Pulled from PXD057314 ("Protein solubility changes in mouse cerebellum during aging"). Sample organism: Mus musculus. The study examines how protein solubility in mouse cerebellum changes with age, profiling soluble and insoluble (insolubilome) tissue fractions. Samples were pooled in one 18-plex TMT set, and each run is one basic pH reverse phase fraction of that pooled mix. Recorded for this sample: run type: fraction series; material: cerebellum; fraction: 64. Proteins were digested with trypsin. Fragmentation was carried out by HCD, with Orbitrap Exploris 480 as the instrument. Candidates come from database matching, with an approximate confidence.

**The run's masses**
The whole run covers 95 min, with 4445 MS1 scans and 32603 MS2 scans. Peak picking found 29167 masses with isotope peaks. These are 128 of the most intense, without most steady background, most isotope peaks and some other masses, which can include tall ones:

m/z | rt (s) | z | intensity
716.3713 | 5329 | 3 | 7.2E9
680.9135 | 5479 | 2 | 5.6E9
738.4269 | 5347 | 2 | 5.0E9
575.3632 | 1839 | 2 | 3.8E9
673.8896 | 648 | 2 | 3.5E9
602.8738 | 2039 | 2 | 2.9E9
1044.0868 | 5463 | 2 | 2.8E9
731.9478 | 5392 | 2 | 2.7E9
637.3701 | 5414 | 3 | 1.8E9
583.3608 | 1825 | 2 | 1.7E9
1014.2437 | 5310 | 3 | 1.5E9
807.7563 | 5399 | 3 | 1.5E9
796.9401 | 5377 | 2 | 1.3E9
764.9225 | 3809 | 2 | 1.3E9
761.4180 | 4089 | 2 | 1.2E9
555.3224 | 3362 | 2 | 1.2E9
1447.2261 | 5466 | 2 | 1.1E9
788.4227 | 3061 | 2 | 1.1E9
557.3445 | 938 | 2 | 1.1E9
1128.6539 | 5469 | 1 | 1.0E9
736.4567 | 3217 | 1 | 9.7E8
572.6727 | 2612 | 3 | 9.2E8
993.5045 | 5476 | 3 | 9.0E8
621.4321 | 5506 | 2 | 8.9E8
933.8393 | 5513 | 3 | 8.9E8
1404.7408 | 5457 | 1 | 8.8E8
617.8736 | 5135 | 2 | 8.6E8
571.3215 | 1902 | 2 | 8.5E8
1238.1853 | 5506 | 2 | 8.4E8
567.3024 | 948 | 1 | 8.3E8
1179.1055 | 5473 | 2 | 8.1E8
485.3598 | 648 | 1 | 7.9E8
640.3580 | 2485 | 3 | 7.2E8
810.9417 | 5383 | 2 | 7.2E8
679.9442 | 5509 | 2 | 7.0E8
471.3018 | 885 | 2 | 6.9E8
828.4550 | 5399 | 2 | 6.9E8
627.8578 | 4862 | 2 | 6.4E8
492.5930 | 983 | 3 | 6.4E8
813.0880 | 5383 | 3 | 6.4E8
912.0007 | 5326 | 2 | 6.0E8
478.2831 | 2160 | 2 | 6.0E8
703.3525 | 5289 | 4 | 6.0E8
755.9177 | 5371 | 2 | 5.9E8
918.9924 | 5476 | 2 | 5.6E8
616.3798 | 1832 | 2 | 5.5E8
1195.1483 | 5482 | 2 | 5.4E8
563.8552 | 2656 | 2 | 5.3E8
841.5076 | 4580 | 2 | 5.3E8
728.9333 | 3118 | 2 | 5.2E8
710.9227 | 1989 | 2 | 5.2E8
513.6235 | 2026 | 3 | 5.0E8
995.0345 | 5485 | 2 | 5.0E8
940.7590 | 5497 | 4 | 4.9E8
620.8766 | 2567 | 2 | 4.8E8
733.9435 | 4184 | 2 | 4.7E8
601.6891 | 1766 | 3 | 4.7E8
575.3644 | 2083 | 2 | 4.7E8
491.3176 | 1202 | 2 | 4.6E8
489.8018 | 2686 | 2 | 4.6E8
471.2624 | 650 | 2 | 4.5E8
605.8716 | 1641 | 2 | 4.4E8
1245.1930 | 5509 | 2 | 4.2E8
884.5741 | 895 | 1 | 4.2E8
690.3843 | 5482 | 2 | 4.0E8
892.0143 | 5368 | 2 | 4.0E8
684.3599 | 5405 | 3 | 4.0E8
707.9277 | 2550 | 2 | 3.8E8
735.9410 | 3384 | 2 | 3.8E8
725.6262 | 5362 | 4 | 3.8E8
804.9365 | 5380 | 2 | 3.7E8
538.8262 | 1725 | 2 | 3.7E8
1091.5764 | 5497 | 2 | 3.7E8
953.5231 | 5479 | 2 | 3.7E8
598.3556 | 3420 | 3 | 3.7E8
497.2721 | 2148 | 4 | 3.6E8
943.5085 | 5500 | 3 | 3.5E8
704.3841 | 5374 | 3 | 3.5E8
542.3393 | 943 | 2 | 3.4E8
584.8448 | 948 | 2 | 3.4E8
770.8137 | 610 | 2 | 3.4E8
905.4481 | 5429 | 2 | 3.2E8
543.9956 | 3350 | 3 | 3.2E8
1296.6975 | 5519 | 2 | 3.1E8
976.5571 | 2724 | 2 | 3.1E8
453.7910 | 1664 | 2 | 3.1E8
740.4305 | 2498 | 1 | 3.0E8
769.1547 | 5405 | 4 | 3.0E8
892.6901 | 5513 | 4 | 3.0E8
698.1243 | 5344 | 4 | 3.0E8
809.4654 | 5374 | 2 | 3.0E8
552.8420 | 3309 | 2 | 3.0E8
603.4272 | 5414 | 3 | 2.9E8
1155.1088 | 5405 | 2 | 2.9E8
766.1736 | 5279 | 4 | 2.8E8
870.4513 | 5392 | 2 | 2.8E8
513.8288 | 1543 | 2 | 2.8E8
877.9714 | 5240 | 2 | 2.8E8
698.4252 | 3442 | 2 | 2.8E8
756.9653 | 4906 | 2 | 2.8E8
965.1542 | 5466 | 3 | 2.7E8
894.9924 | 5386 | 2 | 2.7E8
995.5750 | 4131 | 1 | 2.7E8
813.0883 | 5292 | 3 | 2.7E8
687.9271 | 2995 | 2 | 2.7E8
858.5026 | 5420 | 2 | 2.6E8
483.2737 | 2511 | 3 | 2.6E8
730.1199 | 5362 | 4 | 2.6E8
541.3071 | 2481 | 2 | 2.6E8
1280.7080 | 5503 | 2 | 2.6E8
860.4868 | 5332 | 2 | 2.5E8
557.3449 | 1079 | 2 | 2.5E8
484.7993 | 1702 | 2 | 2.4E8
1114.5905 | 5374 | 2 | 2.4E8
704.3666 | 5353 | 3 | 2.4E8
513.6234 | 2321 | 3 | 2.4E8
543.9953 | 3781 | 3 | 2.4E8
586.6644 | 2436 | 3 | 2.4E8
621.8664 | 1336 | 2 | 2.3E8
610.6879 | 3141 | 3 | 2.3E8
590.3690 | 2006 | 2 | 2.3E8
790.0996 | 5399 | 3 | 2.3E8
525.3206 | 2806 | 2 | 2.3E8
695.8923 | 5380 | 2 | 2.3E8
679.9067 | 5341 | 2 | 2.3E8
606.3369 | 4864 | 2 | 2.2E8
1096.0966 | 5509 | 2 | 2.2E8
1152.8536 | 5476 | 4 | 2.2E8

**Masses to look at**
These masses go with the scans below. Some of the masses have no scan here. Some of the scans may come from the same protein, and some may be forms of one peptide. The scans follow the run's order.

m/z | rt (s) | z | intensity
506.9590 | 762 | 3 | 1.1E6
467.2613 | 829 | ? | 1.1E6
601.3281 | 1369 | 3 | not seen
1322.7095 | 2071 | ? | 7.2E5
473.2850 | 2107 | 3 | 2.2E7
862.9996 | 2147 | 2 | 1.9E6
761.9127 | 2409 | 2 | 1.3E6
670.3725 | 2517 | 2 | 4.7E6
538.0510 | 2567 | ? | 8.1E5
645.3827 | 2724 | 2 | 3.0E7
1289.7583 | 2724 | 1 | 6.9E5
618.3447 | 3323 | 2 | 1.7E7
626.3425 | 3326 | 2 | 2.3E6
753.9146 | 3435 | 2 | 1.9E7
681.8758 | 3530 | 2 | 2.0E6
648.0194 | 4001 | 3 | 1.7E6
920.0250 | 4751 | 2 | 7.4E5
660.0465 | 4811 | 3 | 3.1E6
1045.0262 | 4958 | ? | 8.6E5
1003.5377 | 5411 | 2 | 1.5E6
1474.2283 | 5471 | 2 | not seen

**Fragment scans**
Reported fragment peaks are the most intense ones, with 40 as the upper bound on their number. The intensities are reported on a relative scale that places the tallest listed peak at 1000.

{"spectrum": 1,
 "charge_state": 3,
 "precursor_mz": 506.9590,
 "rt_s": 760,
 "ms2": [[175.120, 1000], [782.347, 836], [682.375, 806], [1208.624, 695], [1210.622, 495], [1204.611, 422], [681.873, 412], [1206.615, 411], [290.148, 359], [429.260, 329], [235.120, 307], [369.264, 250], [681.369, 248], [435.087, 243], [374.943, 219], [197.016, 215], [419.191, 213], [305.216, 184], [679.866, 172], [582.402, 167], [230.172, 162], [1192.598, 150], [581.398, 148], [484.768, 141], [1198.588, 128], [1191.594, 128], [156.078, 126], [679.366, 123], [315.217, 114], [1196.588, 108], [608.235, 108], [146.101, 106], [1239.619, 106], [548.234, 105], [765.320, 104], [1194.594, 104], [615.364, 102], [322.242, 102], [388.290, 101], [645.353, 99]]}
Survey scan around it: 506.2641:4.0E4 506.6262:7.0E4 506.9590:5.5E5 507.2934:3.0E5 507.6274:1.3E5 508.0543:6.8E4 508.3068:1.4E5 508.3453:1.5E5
Top candidate: (tmtpro)-K(tmtpro)PHEEDR, very strong, 98%
Fragment annotation: y1 = 175.120, y2 = 290.148, y3 = 419.191, y4 = 548.234, y6 = 782.347, b1 2+ = 369.264, b5 2+ = 615.364, y6-NH3 = 765.320, internal PHEED = 608.235, tag ion = 305.216

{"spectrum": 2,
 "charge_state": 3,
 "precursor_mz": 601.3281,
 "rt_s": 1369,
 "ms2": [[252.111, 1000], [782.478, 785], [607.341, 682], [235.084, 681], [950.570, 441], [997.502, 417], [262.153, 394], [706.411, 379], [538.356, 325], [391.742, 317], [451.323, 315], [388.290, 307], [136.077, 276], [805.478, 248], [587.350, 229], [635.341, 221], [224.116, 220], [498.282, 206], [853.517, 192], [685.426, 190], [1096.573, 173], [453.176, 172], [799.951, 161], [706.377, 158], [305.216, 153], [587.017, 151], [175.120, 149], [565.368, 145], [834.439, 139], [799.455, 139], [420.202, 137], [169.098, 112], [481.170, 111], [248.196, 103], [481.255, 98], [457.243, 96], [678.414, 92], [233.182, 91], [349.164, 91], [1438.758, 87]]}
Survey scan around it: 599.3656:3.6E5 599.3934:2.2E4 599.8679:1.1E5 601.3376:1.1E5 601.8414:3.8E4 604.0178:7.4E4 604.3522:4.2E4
Top candidate: (tmtpro)-STNVVYQAHHVSR, very strong, 99%
Fragment annotation: y1 = 175.120, y2 = 262.153, y4 = 498.282, y5 = 635.341, y6 = 706.377, y7 = 834.439, y8 = 997.502, y9 = 1096.573, b3 = 607.341, b4 = 706.411, b5 = 805.478, y4-NH3 = 481.255, a4 = 678.414, Imm-Y = 136.077, tag ion = 305.216

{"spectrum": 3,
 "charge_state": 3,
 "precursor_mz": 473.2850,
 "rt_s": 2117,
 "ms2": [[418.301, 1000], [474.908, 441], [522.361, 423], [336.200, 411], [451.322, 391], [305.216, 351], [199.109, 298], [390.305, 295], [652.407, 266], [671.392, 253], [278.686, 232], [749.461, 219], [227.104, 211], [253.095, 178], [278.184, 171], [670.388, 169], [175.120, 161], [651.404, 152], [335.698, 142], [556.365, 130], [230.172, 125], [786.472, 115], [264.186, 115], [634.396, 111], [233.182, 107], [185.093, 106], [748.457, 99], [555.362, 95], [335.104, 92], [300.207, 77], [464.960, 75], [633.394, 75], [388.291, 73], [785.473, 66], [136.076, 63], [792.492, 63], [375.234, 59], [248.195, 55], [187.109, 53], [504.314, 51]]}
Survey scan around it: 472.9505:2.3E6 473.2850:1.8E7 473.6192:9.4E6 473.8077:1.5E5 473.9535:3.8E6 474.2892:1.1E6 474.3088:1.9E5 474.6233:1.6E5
Top candidate: (tmtpro)-IHDPEAK(tmtpro), very strong, 99%
Fragment annotation: y1 = 451.322, y2 = 522.361, y3 = 651.404, y4 = 748.457, b1 = 418.301, b2 = 555.362, b2 2+ = 278.184, b3 = 670.388, b3 2+ = 335.698, y3-H2O = 633.394, a1 = 390.305, tag ion = 305.216

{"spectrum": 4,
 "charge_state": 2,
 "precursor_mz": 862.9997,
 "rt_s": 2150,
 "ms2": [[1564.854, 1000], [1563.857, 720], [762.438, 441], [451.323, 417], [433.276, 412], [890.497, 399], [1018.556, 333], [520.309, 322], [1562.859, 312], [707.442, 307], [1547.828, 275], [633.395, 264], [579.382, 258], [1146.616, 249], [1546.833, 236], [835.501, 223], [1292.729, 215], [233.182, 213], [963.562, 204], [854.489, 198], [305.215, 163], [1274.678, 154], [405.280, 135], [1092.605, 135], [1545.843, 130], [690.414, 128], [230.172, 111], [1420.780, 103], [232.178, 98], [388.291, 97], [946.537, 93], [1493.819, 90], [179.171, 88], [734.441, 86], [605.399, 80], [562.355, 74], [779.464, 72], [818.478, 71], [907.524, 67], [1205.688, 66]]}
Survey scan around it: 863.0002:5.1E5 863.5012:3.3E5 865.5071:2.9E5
Top candidate: (tmtpro)-QSLEQQQQK(tmtpro), very strong, 99%
Fragment annotation: y1 = 451.323, y2 = 579.382, y3 = 707.442, y4 = 835.501, y5 = 963.562, y6 = 1092.605, y7 = 1205.688, y8 = 1292.729, b1 = 433.276, b2 = 520.309, b3 = 633.395, b4 = 762.438, b5 = 890.497, b6 = 1018.556, b7 = 1146.616, b8 = 1274.678, y2-NH3 = 562.355, y3-NH3 = 690.414, y4-NH3 = 818.478, y5-NH3 = 946.537, a1 = 405.280, a3 = 605.399, a4 = 734.441, p-NH3 2+ = 854.489, tag ion = 305.215

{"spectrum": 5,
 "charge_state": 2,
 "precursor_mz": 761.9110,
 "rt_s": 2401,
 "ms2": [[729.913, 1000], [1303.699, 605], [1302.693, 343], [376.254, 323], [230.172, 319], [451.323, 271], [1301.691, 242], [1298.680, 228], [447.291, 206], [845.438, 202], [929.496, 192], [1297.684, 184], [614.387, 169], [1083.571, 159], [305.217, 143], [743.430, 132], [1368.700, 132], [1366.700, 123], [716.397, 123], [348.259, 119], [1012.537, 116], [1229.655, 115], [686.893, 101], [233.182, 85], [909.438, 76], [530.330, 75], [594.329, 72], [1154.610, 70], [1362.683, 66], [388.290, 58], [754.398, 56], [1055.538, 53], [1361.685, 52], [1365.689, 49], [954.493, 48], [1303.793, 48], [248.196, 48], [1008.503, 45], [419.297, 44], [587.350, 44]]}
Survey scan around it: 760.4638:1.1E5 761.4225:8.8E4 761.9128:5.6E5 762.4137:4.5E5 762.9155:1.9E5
Top candidate: (tmtpro)-AAM(ox)GEEYK(tmtpro), very strong, 99%
Fragment annotation: y1 = 451.323, y2 = 614.387, y3 = 743.430, y5 = 929.496, b1 = 376.254, b2 = 447.291, b3 = 594.329, b6 = 909.438, y6-CH4SO = 1012.537, y7-CH4SO = 1083.571, b3-CH4SO = 530.330, b4-CH4SO = 587.350, b5-CH4SO = 716.397, b6-CH4SO = 845.438, b7-CH4SO = 1008.503, a1 = 348.259, a2 = 419.297, p-CH4SO 2+ = 729.913, tag ion = 305.217

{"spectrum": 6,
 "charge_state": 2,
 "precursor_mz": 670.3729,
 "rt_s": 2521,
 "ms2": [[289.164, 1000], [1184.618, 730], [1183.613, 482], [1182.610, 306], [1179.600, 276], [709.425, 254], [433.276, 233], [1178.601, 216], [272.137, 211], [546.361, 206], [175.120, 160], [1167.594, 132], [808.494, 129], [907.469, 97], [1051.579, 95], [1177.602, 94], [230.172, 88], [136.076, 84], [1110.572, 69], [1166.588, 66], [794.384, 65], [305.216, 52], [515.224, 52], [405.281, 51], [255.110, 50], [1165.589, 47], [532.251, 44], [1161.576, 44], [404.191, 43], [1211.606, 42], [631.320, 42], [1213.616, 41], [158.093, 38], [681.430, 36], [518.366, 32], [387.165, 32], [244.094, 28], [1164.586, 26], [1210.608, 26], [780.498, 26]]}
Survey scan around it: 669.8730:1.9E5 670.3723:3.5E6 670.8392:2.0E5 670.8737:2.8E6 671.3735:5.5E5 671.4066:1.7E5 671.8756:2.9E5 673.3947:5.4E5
Top candidate: (tmtpro)-QLYVQDNR, very strong, 99%
Fragment annotation: y1 = 175.120, y2 = 289.164, y3 = 404.191, y4 = 532.251, y5 = 631.320, y6 = 794.384, y7 = 907.469, b1 = 433.276, b2 = 546.361, b3 = 709.425, b4 = 808.494, b6 = 1051.579, y1-NH3 = 158.093, y2-NH3 = 272.137, y3-NH3 = 387.165, y4-NH3 = 515.224, a1 = 405.281, a2 = 518.366, a3 = 681.430, a4 = 780.498, internal QD = 244.094, Imm-Y = 136.076, tag ion = 305.216

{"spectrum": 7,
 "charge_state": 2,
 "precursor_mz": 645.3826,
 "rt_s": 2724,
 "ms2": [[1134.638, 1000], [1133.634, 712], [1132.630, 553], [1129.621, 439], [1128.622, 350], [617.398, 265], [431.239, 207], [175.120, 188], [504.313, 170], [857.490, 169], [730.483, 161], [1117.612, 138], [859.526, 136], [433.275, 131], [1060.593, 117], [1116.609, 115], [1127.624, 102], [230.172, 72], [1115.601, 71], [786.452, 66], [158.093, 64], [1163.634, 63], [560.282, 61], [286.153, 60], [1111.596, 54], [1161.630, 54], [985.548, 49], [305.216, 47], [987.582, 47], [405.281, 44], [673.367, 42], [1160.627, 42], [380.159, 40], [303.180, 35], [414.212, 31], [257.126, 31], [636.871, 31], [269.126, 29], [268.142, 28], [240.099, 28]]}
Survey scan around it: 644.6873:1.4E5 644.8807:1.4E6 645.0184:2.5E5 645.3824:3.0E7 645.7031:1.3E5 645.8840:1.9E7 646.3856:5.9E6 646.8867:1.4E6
Top candidate: (tmtpro)-QALLEQQR, very strong, 99%
Fragment annotation: y1 = 175.120, y2 = 303.180, y3 = 431.239, y4 = 560.282, y5 = 673.367, y6 = 786.452, y7 = 857.490, b1 = 433.275, b2 = 504.313, b3 = 617.398, b4 = 730.483, b5 = 859.526, b6 = 987.582, y1-NH3 = 158.093, y2-NH3 = 286.153, y3-NH3 = 414.212, a1 = 405.281, p-NH3 2+ = 636.871, tag ion = 305.216

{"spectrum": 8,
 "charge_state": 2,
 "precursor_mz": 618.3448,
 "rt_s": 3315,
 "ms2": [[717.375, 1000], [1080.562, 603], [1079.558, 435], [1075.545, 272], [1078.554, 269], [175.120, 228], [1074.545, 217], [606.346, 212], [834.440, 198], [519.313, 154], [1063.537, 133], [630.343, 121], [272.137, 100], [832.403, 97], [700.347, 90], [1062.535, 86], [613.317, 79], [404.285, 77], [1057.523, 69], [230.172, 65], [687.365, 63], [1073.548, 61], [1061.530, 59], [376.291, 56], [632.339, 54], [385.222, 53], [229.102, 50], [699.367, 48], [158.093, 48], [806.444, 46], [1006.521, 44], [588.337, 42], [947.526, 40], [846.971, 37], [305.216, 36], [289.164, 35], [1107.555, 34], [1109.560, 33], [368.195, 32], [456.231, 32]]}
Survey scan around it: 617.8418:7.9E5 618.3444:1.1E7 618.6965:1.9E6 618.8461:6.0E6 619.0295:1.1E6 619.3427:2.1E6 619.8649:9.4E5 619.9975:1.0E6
Top candidate: (tmtpro)-VDSPMLNR, very strong, 99%
Fragment annotation: y1 = 175.120, y2 = 289.164, y5 = 630.343, y6 = 717.375, y7 = 832.403, b1 = 404.285, b2 = 519.313, b3 = 606.346, b5 = 834.440, b6 = 947.526, y1-NH3 = 158.093, y2-NH3 = 272.137, y3-NH3 = 385.222, y5-NH3 = 613.317, y6-H2O = 699.367, y6-NH3 = 700.347, b3-H2O = 588.337, a1 = 376.291, a5 = 806.444, internal PM = 229.102, internal PMLN = 456.231, tag ion = 305.216

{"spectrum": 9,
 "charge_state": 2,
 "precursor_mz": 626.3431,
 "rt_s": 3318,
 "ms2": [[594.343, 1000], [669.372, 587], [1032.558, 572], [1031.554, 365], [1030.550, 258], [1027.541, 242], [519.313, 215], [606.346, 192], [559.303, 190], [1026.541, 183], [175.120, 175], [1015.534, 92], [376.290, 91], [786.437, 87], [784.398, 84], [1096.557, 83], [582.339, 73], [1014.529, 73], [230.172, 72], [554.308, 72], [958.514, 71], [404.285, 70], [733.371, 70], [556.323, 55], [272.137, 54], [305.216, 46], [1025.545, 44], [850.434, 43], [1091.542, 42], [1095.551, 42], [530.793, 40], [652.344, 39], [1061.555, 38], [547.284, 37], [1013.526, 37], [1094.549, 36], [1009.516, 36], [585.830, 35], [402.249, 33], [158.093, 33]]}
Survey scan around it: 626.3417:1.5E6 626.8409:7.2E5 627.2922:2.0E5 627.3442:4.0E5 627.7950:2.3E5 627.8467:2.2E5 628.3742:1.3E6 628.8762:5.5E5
Against scan 8, the neutral mass is about 16.00 Da heavier. Recurring here: scan 8's b1, b2, b3 and y1. Moved by the same mass: that scan's b5 to 850.434, y6 to 733.371.
Top candidate: (tmtpro)-VDSPM(ox)LNR, very strong, 99%
Fragment annotation: y1 = 175.120, y3 = 402.249, y6 = 733.371, b1 = 404.285, b2 = 519.313, b3 = 606.346, b5 = 850.434, y1-NH3 = 158.093, y2-NH3 = 272.137, y5-CH4SO = 582.339, y6-CH4SO = 669.372, y7-CH4SO = 784.398, b5-CH4SO = 786.437, a1 = 376.290, p-CH4SO 2+ = 594.343, tag ion = 305.216

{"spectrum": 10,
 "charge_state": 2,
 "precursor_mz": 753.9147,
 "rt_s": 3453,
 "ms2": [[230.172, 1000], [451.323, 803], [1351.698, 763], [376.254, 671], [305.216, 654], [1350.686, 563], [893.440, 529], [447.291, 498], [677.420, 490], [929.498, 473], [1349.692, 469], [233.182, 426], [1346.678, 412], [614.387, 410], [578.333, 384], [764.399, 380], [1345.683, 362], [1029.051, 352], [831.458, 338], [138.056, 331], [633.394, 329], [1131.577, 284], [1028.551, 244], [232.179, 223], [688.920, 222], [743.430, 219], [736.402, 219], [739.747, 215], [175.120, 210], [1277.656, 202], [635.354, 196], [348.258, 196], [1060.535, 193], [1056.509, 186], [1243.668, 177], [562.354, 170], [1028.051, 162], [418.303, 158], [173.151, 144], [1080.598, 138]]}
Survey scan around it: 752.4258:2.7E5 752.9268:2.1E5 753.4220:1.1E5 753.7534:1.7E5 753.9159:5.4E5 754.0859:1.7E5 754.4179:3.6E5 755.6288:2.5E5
Against scan 5, the neutral mass is about 15.99 Da lighter. Shared peaks include scan 5's b1, b2, y1, y2, y3 and y5. Moved by the same mass: scan 5's b3 to 578.333, b6 to 893.440.
Top candidate: (tmtpro)-AAMGEEYK(tmtpro), very strong, 99%
Fragment annotation: y1 = 451.323, y2 = 614.387, y3 = 743.430, y5 = 929.498, y6 = 1060.535, y7 = 1131.577, b1 = 376.254, b2 = 447.291, b3 = 578.333, b4 = 635.354, b5 = 764.399, b6 = 893.440, b7 = 1056.509, a1 = 348.258, a5 = 736.402, tag ion = 305.216

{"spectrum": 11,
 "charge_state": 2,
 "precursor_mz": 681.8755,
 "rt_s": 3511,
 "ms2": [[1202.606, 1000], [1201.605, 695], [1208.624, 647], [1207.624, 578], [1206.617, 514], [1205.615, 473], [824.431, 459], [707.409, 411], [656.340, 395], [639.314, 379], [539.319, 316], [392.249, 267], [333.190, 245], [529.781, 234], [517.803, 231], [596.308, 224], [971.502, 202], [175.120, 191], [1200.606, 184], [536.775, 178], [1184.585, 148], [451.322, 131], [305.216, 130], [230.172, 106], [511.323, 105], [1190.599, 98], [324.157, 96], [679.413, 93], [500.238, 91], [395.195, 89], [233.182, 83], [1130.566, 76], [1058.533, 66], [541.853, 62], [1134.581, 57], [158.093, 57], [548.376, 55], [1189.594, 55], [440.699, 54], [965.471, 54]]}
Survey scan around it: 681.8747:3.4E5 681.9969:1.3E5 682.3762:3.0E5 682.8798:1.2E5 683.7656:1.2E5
Top candidate: (tmtpro)-SFPAPPEASR, very strong, 99%
Fragment annotation: y1 = 175.120, y3 = 333.190, y6 = 656.340, y8 = 824.431, y9 = 971.502, b1 = 392.249, b2 = 539.319, b4 = 707.409, y1-NH3 = 158.093, y6-NH3 = 639.314, a2 = 511.323, a4 = 679.413, internal PPE = 324.157, internal APPE = 395.195, tag ion = 305.216

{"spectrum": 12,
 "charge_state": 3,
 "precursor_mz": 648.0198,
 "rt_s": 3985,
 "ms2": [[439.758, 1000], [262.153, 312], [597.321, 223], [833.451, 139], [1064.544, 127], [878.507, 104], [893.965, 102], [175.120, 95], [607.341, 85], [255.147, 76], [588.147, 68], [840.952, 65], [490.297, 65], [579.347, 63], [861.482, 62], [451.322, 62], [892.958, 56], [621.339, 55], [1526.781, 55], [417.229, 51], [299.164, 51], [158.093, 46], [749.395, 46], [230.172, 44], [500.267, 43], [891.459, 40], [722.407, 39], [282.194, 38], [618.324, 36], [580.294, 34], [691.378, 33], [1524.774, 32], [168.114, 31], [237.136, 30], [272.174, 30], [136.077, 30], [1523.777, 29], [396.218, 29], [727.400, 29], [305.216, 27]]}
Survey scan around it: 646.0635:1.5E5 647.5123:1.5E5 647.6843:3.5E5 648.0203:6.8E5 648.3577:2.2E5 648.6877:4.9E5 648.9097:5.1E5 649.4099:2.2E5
Top candidate: (tmtpro)-NLYREGSSIGAIDSR, strong, 90%
Fragment annotation: y1 = 175.120, y2 = 262.153, y6 = 618.324, y14 = 1523.777, b10 2+ = 691.378, b13 2+ = 840.952, y1-NH3 = 158.093, b8-H2O 2+ = 597.321, Imm-Y = 136.077, tag ion = 305.216, y14 M+1 = 1524.774

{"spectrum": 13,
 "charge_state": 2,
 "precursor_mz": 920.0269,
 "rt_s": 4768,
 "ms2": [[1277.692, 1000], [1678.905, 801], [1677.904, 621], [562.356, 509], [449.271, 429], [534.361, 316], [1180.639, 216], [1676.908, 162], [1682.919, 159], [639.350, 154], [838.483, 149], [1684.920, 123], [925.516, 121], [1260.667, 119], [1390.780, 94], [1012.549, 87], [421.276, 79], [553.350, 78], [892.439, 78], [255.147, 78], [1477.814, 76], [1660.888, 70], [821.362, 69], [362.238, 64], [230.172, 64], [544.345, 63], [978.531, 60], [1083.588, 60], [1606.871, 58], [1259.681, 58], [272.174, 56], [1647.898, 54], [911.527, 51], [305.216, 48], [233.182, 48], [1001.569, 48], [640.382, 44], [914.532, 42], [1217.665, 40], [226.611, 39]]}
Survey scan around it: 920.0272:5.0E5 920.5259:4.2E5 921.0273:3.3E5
Top candidate: (tmtpro)-GSLPPASSPTSPALPR, very strong, 99%
Fragment annotation: y2 = 272.174, y5 = 553.350, y6 = 640.382, y8 = 838.483, y9 = 925.516, y10 = 1012.549, y11 = 1083.588, y12 = 1180.639, y13 = 1277.692, y13 2+ = 639.350, y14 = 1390.780, y15 = 1477.814, b1 = 362.238, b2 = 449.271, b3 = 562.356, b7 = 914.532, b8 = 1001.569, y2-NH3 = 255.147, y13-H2O = 1259.681, y13-NH3 = 1260.667, b3-H2O = 544.345, a2 = 421.276, a3 = 534.361, tag ion = 305.216

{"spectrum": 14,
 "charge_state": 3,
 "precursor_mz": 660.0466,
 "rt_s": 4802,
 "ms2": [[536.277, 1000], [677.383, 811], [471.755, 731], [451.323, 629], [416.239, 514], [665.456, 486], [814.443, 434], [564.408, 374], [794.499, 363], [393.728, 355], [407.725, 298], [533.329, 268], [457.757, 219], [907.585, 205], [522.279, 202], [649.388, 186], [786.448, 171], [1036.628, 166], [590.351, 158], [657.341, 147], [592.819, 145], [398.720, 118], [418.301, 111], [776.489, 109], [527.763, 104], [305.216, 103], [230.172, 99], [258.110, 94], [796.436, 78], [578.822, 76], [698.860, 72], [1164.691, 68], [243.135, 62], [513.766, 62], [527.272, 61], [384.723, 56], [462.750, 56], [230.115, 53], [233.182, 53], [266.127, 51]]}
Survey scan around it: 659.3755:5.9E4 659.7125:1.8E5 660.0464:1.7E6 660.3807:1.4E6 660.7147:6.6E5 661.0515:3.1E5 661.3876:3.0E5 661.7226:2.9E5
Top candidate: (tmtpro)-LDGSHQELETLK(tmtpro), very strong, 99%
Fragment annotation: y1 = 451.323, y2 = 564.408, y3 = 665.456, y4 = 794.499, y5 = 907.585, y6 = 1036.628, y7 = 1164.691, b1 = 418.301, b2 = 533.329, b3 = 590.351, b4 = 677.383, b5 = 814.443, b5 2+ = 407.725, b6 2+ = 471.755, b7 2+ = 536.277, b8 2+ = 592.819, b9 2+ = 657.341, y4-H2O = 776.489, b5-H2O = 796.436, b5-H2O 2+ = 398.720, b6-H2O 2+ = 462.750, b7-H2O 2+ = 527.272, b7-NH3 2+ = 527.763, b10-H2O 2+ = 698.860, a4 = 649.388, a5 = 786.448, internal QE-CO = 230.115, internal EL = 243.135, internal QE = 258.110, internal HQ = 266.127, tag ion = 305.216

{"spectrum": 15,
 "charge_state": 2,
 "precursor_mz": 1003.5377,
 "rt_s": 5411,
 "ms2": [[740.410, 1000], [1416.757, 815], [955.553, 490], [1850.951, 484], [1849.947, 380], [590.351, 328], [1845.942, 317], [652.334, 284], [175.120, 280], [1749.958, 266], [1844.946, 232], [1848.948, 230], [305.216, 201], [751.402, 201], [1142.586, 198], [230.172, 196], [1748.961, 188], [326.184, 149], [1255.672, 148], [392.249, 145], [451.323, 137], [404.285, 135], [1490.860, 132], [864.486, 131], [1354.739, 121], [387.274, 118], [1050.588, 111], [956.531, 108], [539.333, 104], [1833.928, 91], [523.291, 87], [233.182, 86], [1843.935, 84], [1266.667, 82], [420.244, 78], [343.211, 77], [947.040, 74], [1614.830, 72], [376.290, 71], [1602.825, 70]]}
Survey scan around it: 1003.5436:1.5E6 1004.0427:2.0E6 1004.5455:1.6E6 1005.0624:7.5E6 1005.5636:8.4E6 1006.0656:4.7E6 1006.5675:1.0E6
Top candidate: (tmtpro)-SMEVLSVTDGGSPVPAR, very strong, 99%
Fragment annotation: y1 = 175.120, y3 = 343.211, y5 = 539.333, y8 = 740.410, y12 = 1142.586, y13 = 1255.672, y14 = 1354.739, y16 = 1614.830, b1 = 392.249, b2 = 523.291, b3 = 652.334, b4 = 751.402, b5 = 864.486, b7 = 1050.588, b9 = 1266.667, y3-NH3 = 326.184, tag ion = 305.216
Probably co-isolated: (tmtpro)-VADPSYLPTQQDVLR, 2+, precursor 1003.55. Ions: y3 = 387.274, b3 = 590.351, y12 = 1416.757, y14 = 1602.825

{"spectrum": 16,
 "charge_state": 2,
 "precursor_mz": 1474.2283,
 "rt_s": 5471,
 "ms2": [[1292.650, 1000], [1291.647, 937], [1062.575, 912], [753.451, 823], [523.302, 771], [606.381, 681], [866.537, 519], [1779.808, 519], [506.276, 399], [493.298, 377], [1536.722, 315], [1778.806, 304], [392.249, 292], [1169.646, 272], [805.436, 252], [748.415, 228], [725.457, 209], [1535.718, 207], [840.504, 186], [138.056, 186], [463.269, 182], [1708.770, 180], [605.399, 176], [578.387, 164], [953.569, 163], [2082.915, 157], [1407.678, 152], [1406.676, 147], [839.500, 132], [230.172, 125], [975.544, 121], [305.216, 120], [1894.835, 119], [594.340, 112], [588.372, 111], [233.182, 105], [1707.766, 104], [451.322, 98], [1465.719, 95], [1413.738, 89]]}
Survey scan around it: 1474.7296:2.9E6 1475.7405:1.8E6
Top candidate: (tmtpro)-STLFLSTDAGDEDGGDSGLGPGAPPGPR, very strong, 99%
Fragment annotation: y5 = 523.302, y6 = 594.340, y8 = 748.415, y9 = 805.436, y11 = 975.544, y12 = 1062.575, y15 = 1291.647, y16 = 1406.676, y17 = 1535.718, y19 = 1707.766, y20 = 1778.806, b1 = 392.249, b2 = 493.298, b3 = 606.381, b4 = 753.451, b5 = 866.537, b6 = 953.569, b8 = 1169.646, y5-NH3 = 506.276, b3-H2O = 588.372, a3 = 578.387, a4 = 725.457, p-NH3 2+ = 1465.719, tag ion = 305.216, y15 M+1 = 1292.650, y16 M+1 = 1407.678, y17 M+1 = 1536.722, y19 M+1 = 1708.770, y20 M+1 = 1779.808

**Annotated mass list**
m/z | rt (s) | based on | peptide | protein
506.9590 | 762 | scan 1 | (tmtpro)-K(tmtpro)PHEEDR | Itsn1
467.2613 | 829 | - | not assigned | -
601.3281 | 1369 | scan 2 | (tmtpro)-STNVVYQAHHVSR | Papss2
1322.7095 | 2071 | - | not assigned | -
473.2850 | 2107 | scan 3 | (tmtpro)-IHDPEAK(tmtpro) | Dpp6
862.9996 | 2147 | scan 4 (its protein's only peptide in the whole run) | (tmtpro)-QSLEQQQQK(tmtpro) | Wdr46 (rests on one peptide)
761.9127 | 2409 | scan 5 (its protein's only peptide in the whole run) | (tmtpro)-AAM(ox)GEEYK(tmtpro) | Wars1 (rests on one peptide)
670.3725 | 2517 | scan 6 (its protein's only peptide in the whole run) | (tmtpro)-QLYVQDNR | Dock1 (rests on one peptide)
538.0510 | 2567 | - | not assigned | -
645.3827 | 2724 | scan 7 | (tmtpro)-QALLEQQR | Itsn1
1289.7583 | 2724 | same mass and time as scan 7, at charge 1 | (tmtpro)-QALLEQQR | Itsn1
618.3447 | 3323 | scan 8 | (tmtpro)-VDSPMLNR | Brsk2
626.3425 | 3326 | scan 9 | (tmtpro)-VDSPM(ox)LNR | Brsk2
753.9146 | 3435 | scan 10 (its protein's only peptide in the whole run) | (tmtpro)-AAMGEEYK(tmtpro) | Wars1 (rests on one peptide)
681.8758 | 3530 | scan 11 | (tmtpro)-SFPAPPEASR | Dpp6
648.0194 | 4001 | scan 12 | (tmtpro)-NLYREGSSIGAIDSR | Cs
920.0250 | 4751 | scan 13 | (tmtpro)-GSLPPASSPTSPALPR | Shank1
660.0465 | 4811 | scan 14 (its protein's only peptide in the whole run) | (tmtpro)-LDGSHQELETLK(tmtpro) | Zwint (rests on one peptide)
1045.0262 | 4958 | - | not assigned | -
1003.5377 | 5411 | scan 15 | (tmtpro)-SMEVLSVTDGGSPVPAR | Brsk2
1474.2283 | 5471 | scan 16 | (tmtpro)-STLFLSTDAGDEDGGDSGLGPGAPPGPR | Shank1

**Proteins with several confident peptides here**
- Scans 1 and 7: 2 peptides of Intersectin-1 (Itsn1, Q9Z0R4). These scans cover residues 369-376 and 673-679 of its 1714 residues.
- Scans 3 and 11: 2 peptides of A-type potassium channel modulatory protein DPP6 (Dpp6, E9PWX1). These scans cover residues 17-26 and 137-143 of its 859 residues.
- Scans 8, 9 and 15: 2 peptides of Serine/threonine-protein kinase BRSK2 (Brsk2, Q69Z98). These scans cover residues 366-373 and 383-399 of its 735 residues.
- Scans 13 and 16: 2 peptides of SH3 and multiple ankyrin repeat domains protein 1 (Shank1, D3YZU1). These scans cover residues 1131-1146 and 1258-1285 of its 2167 residues.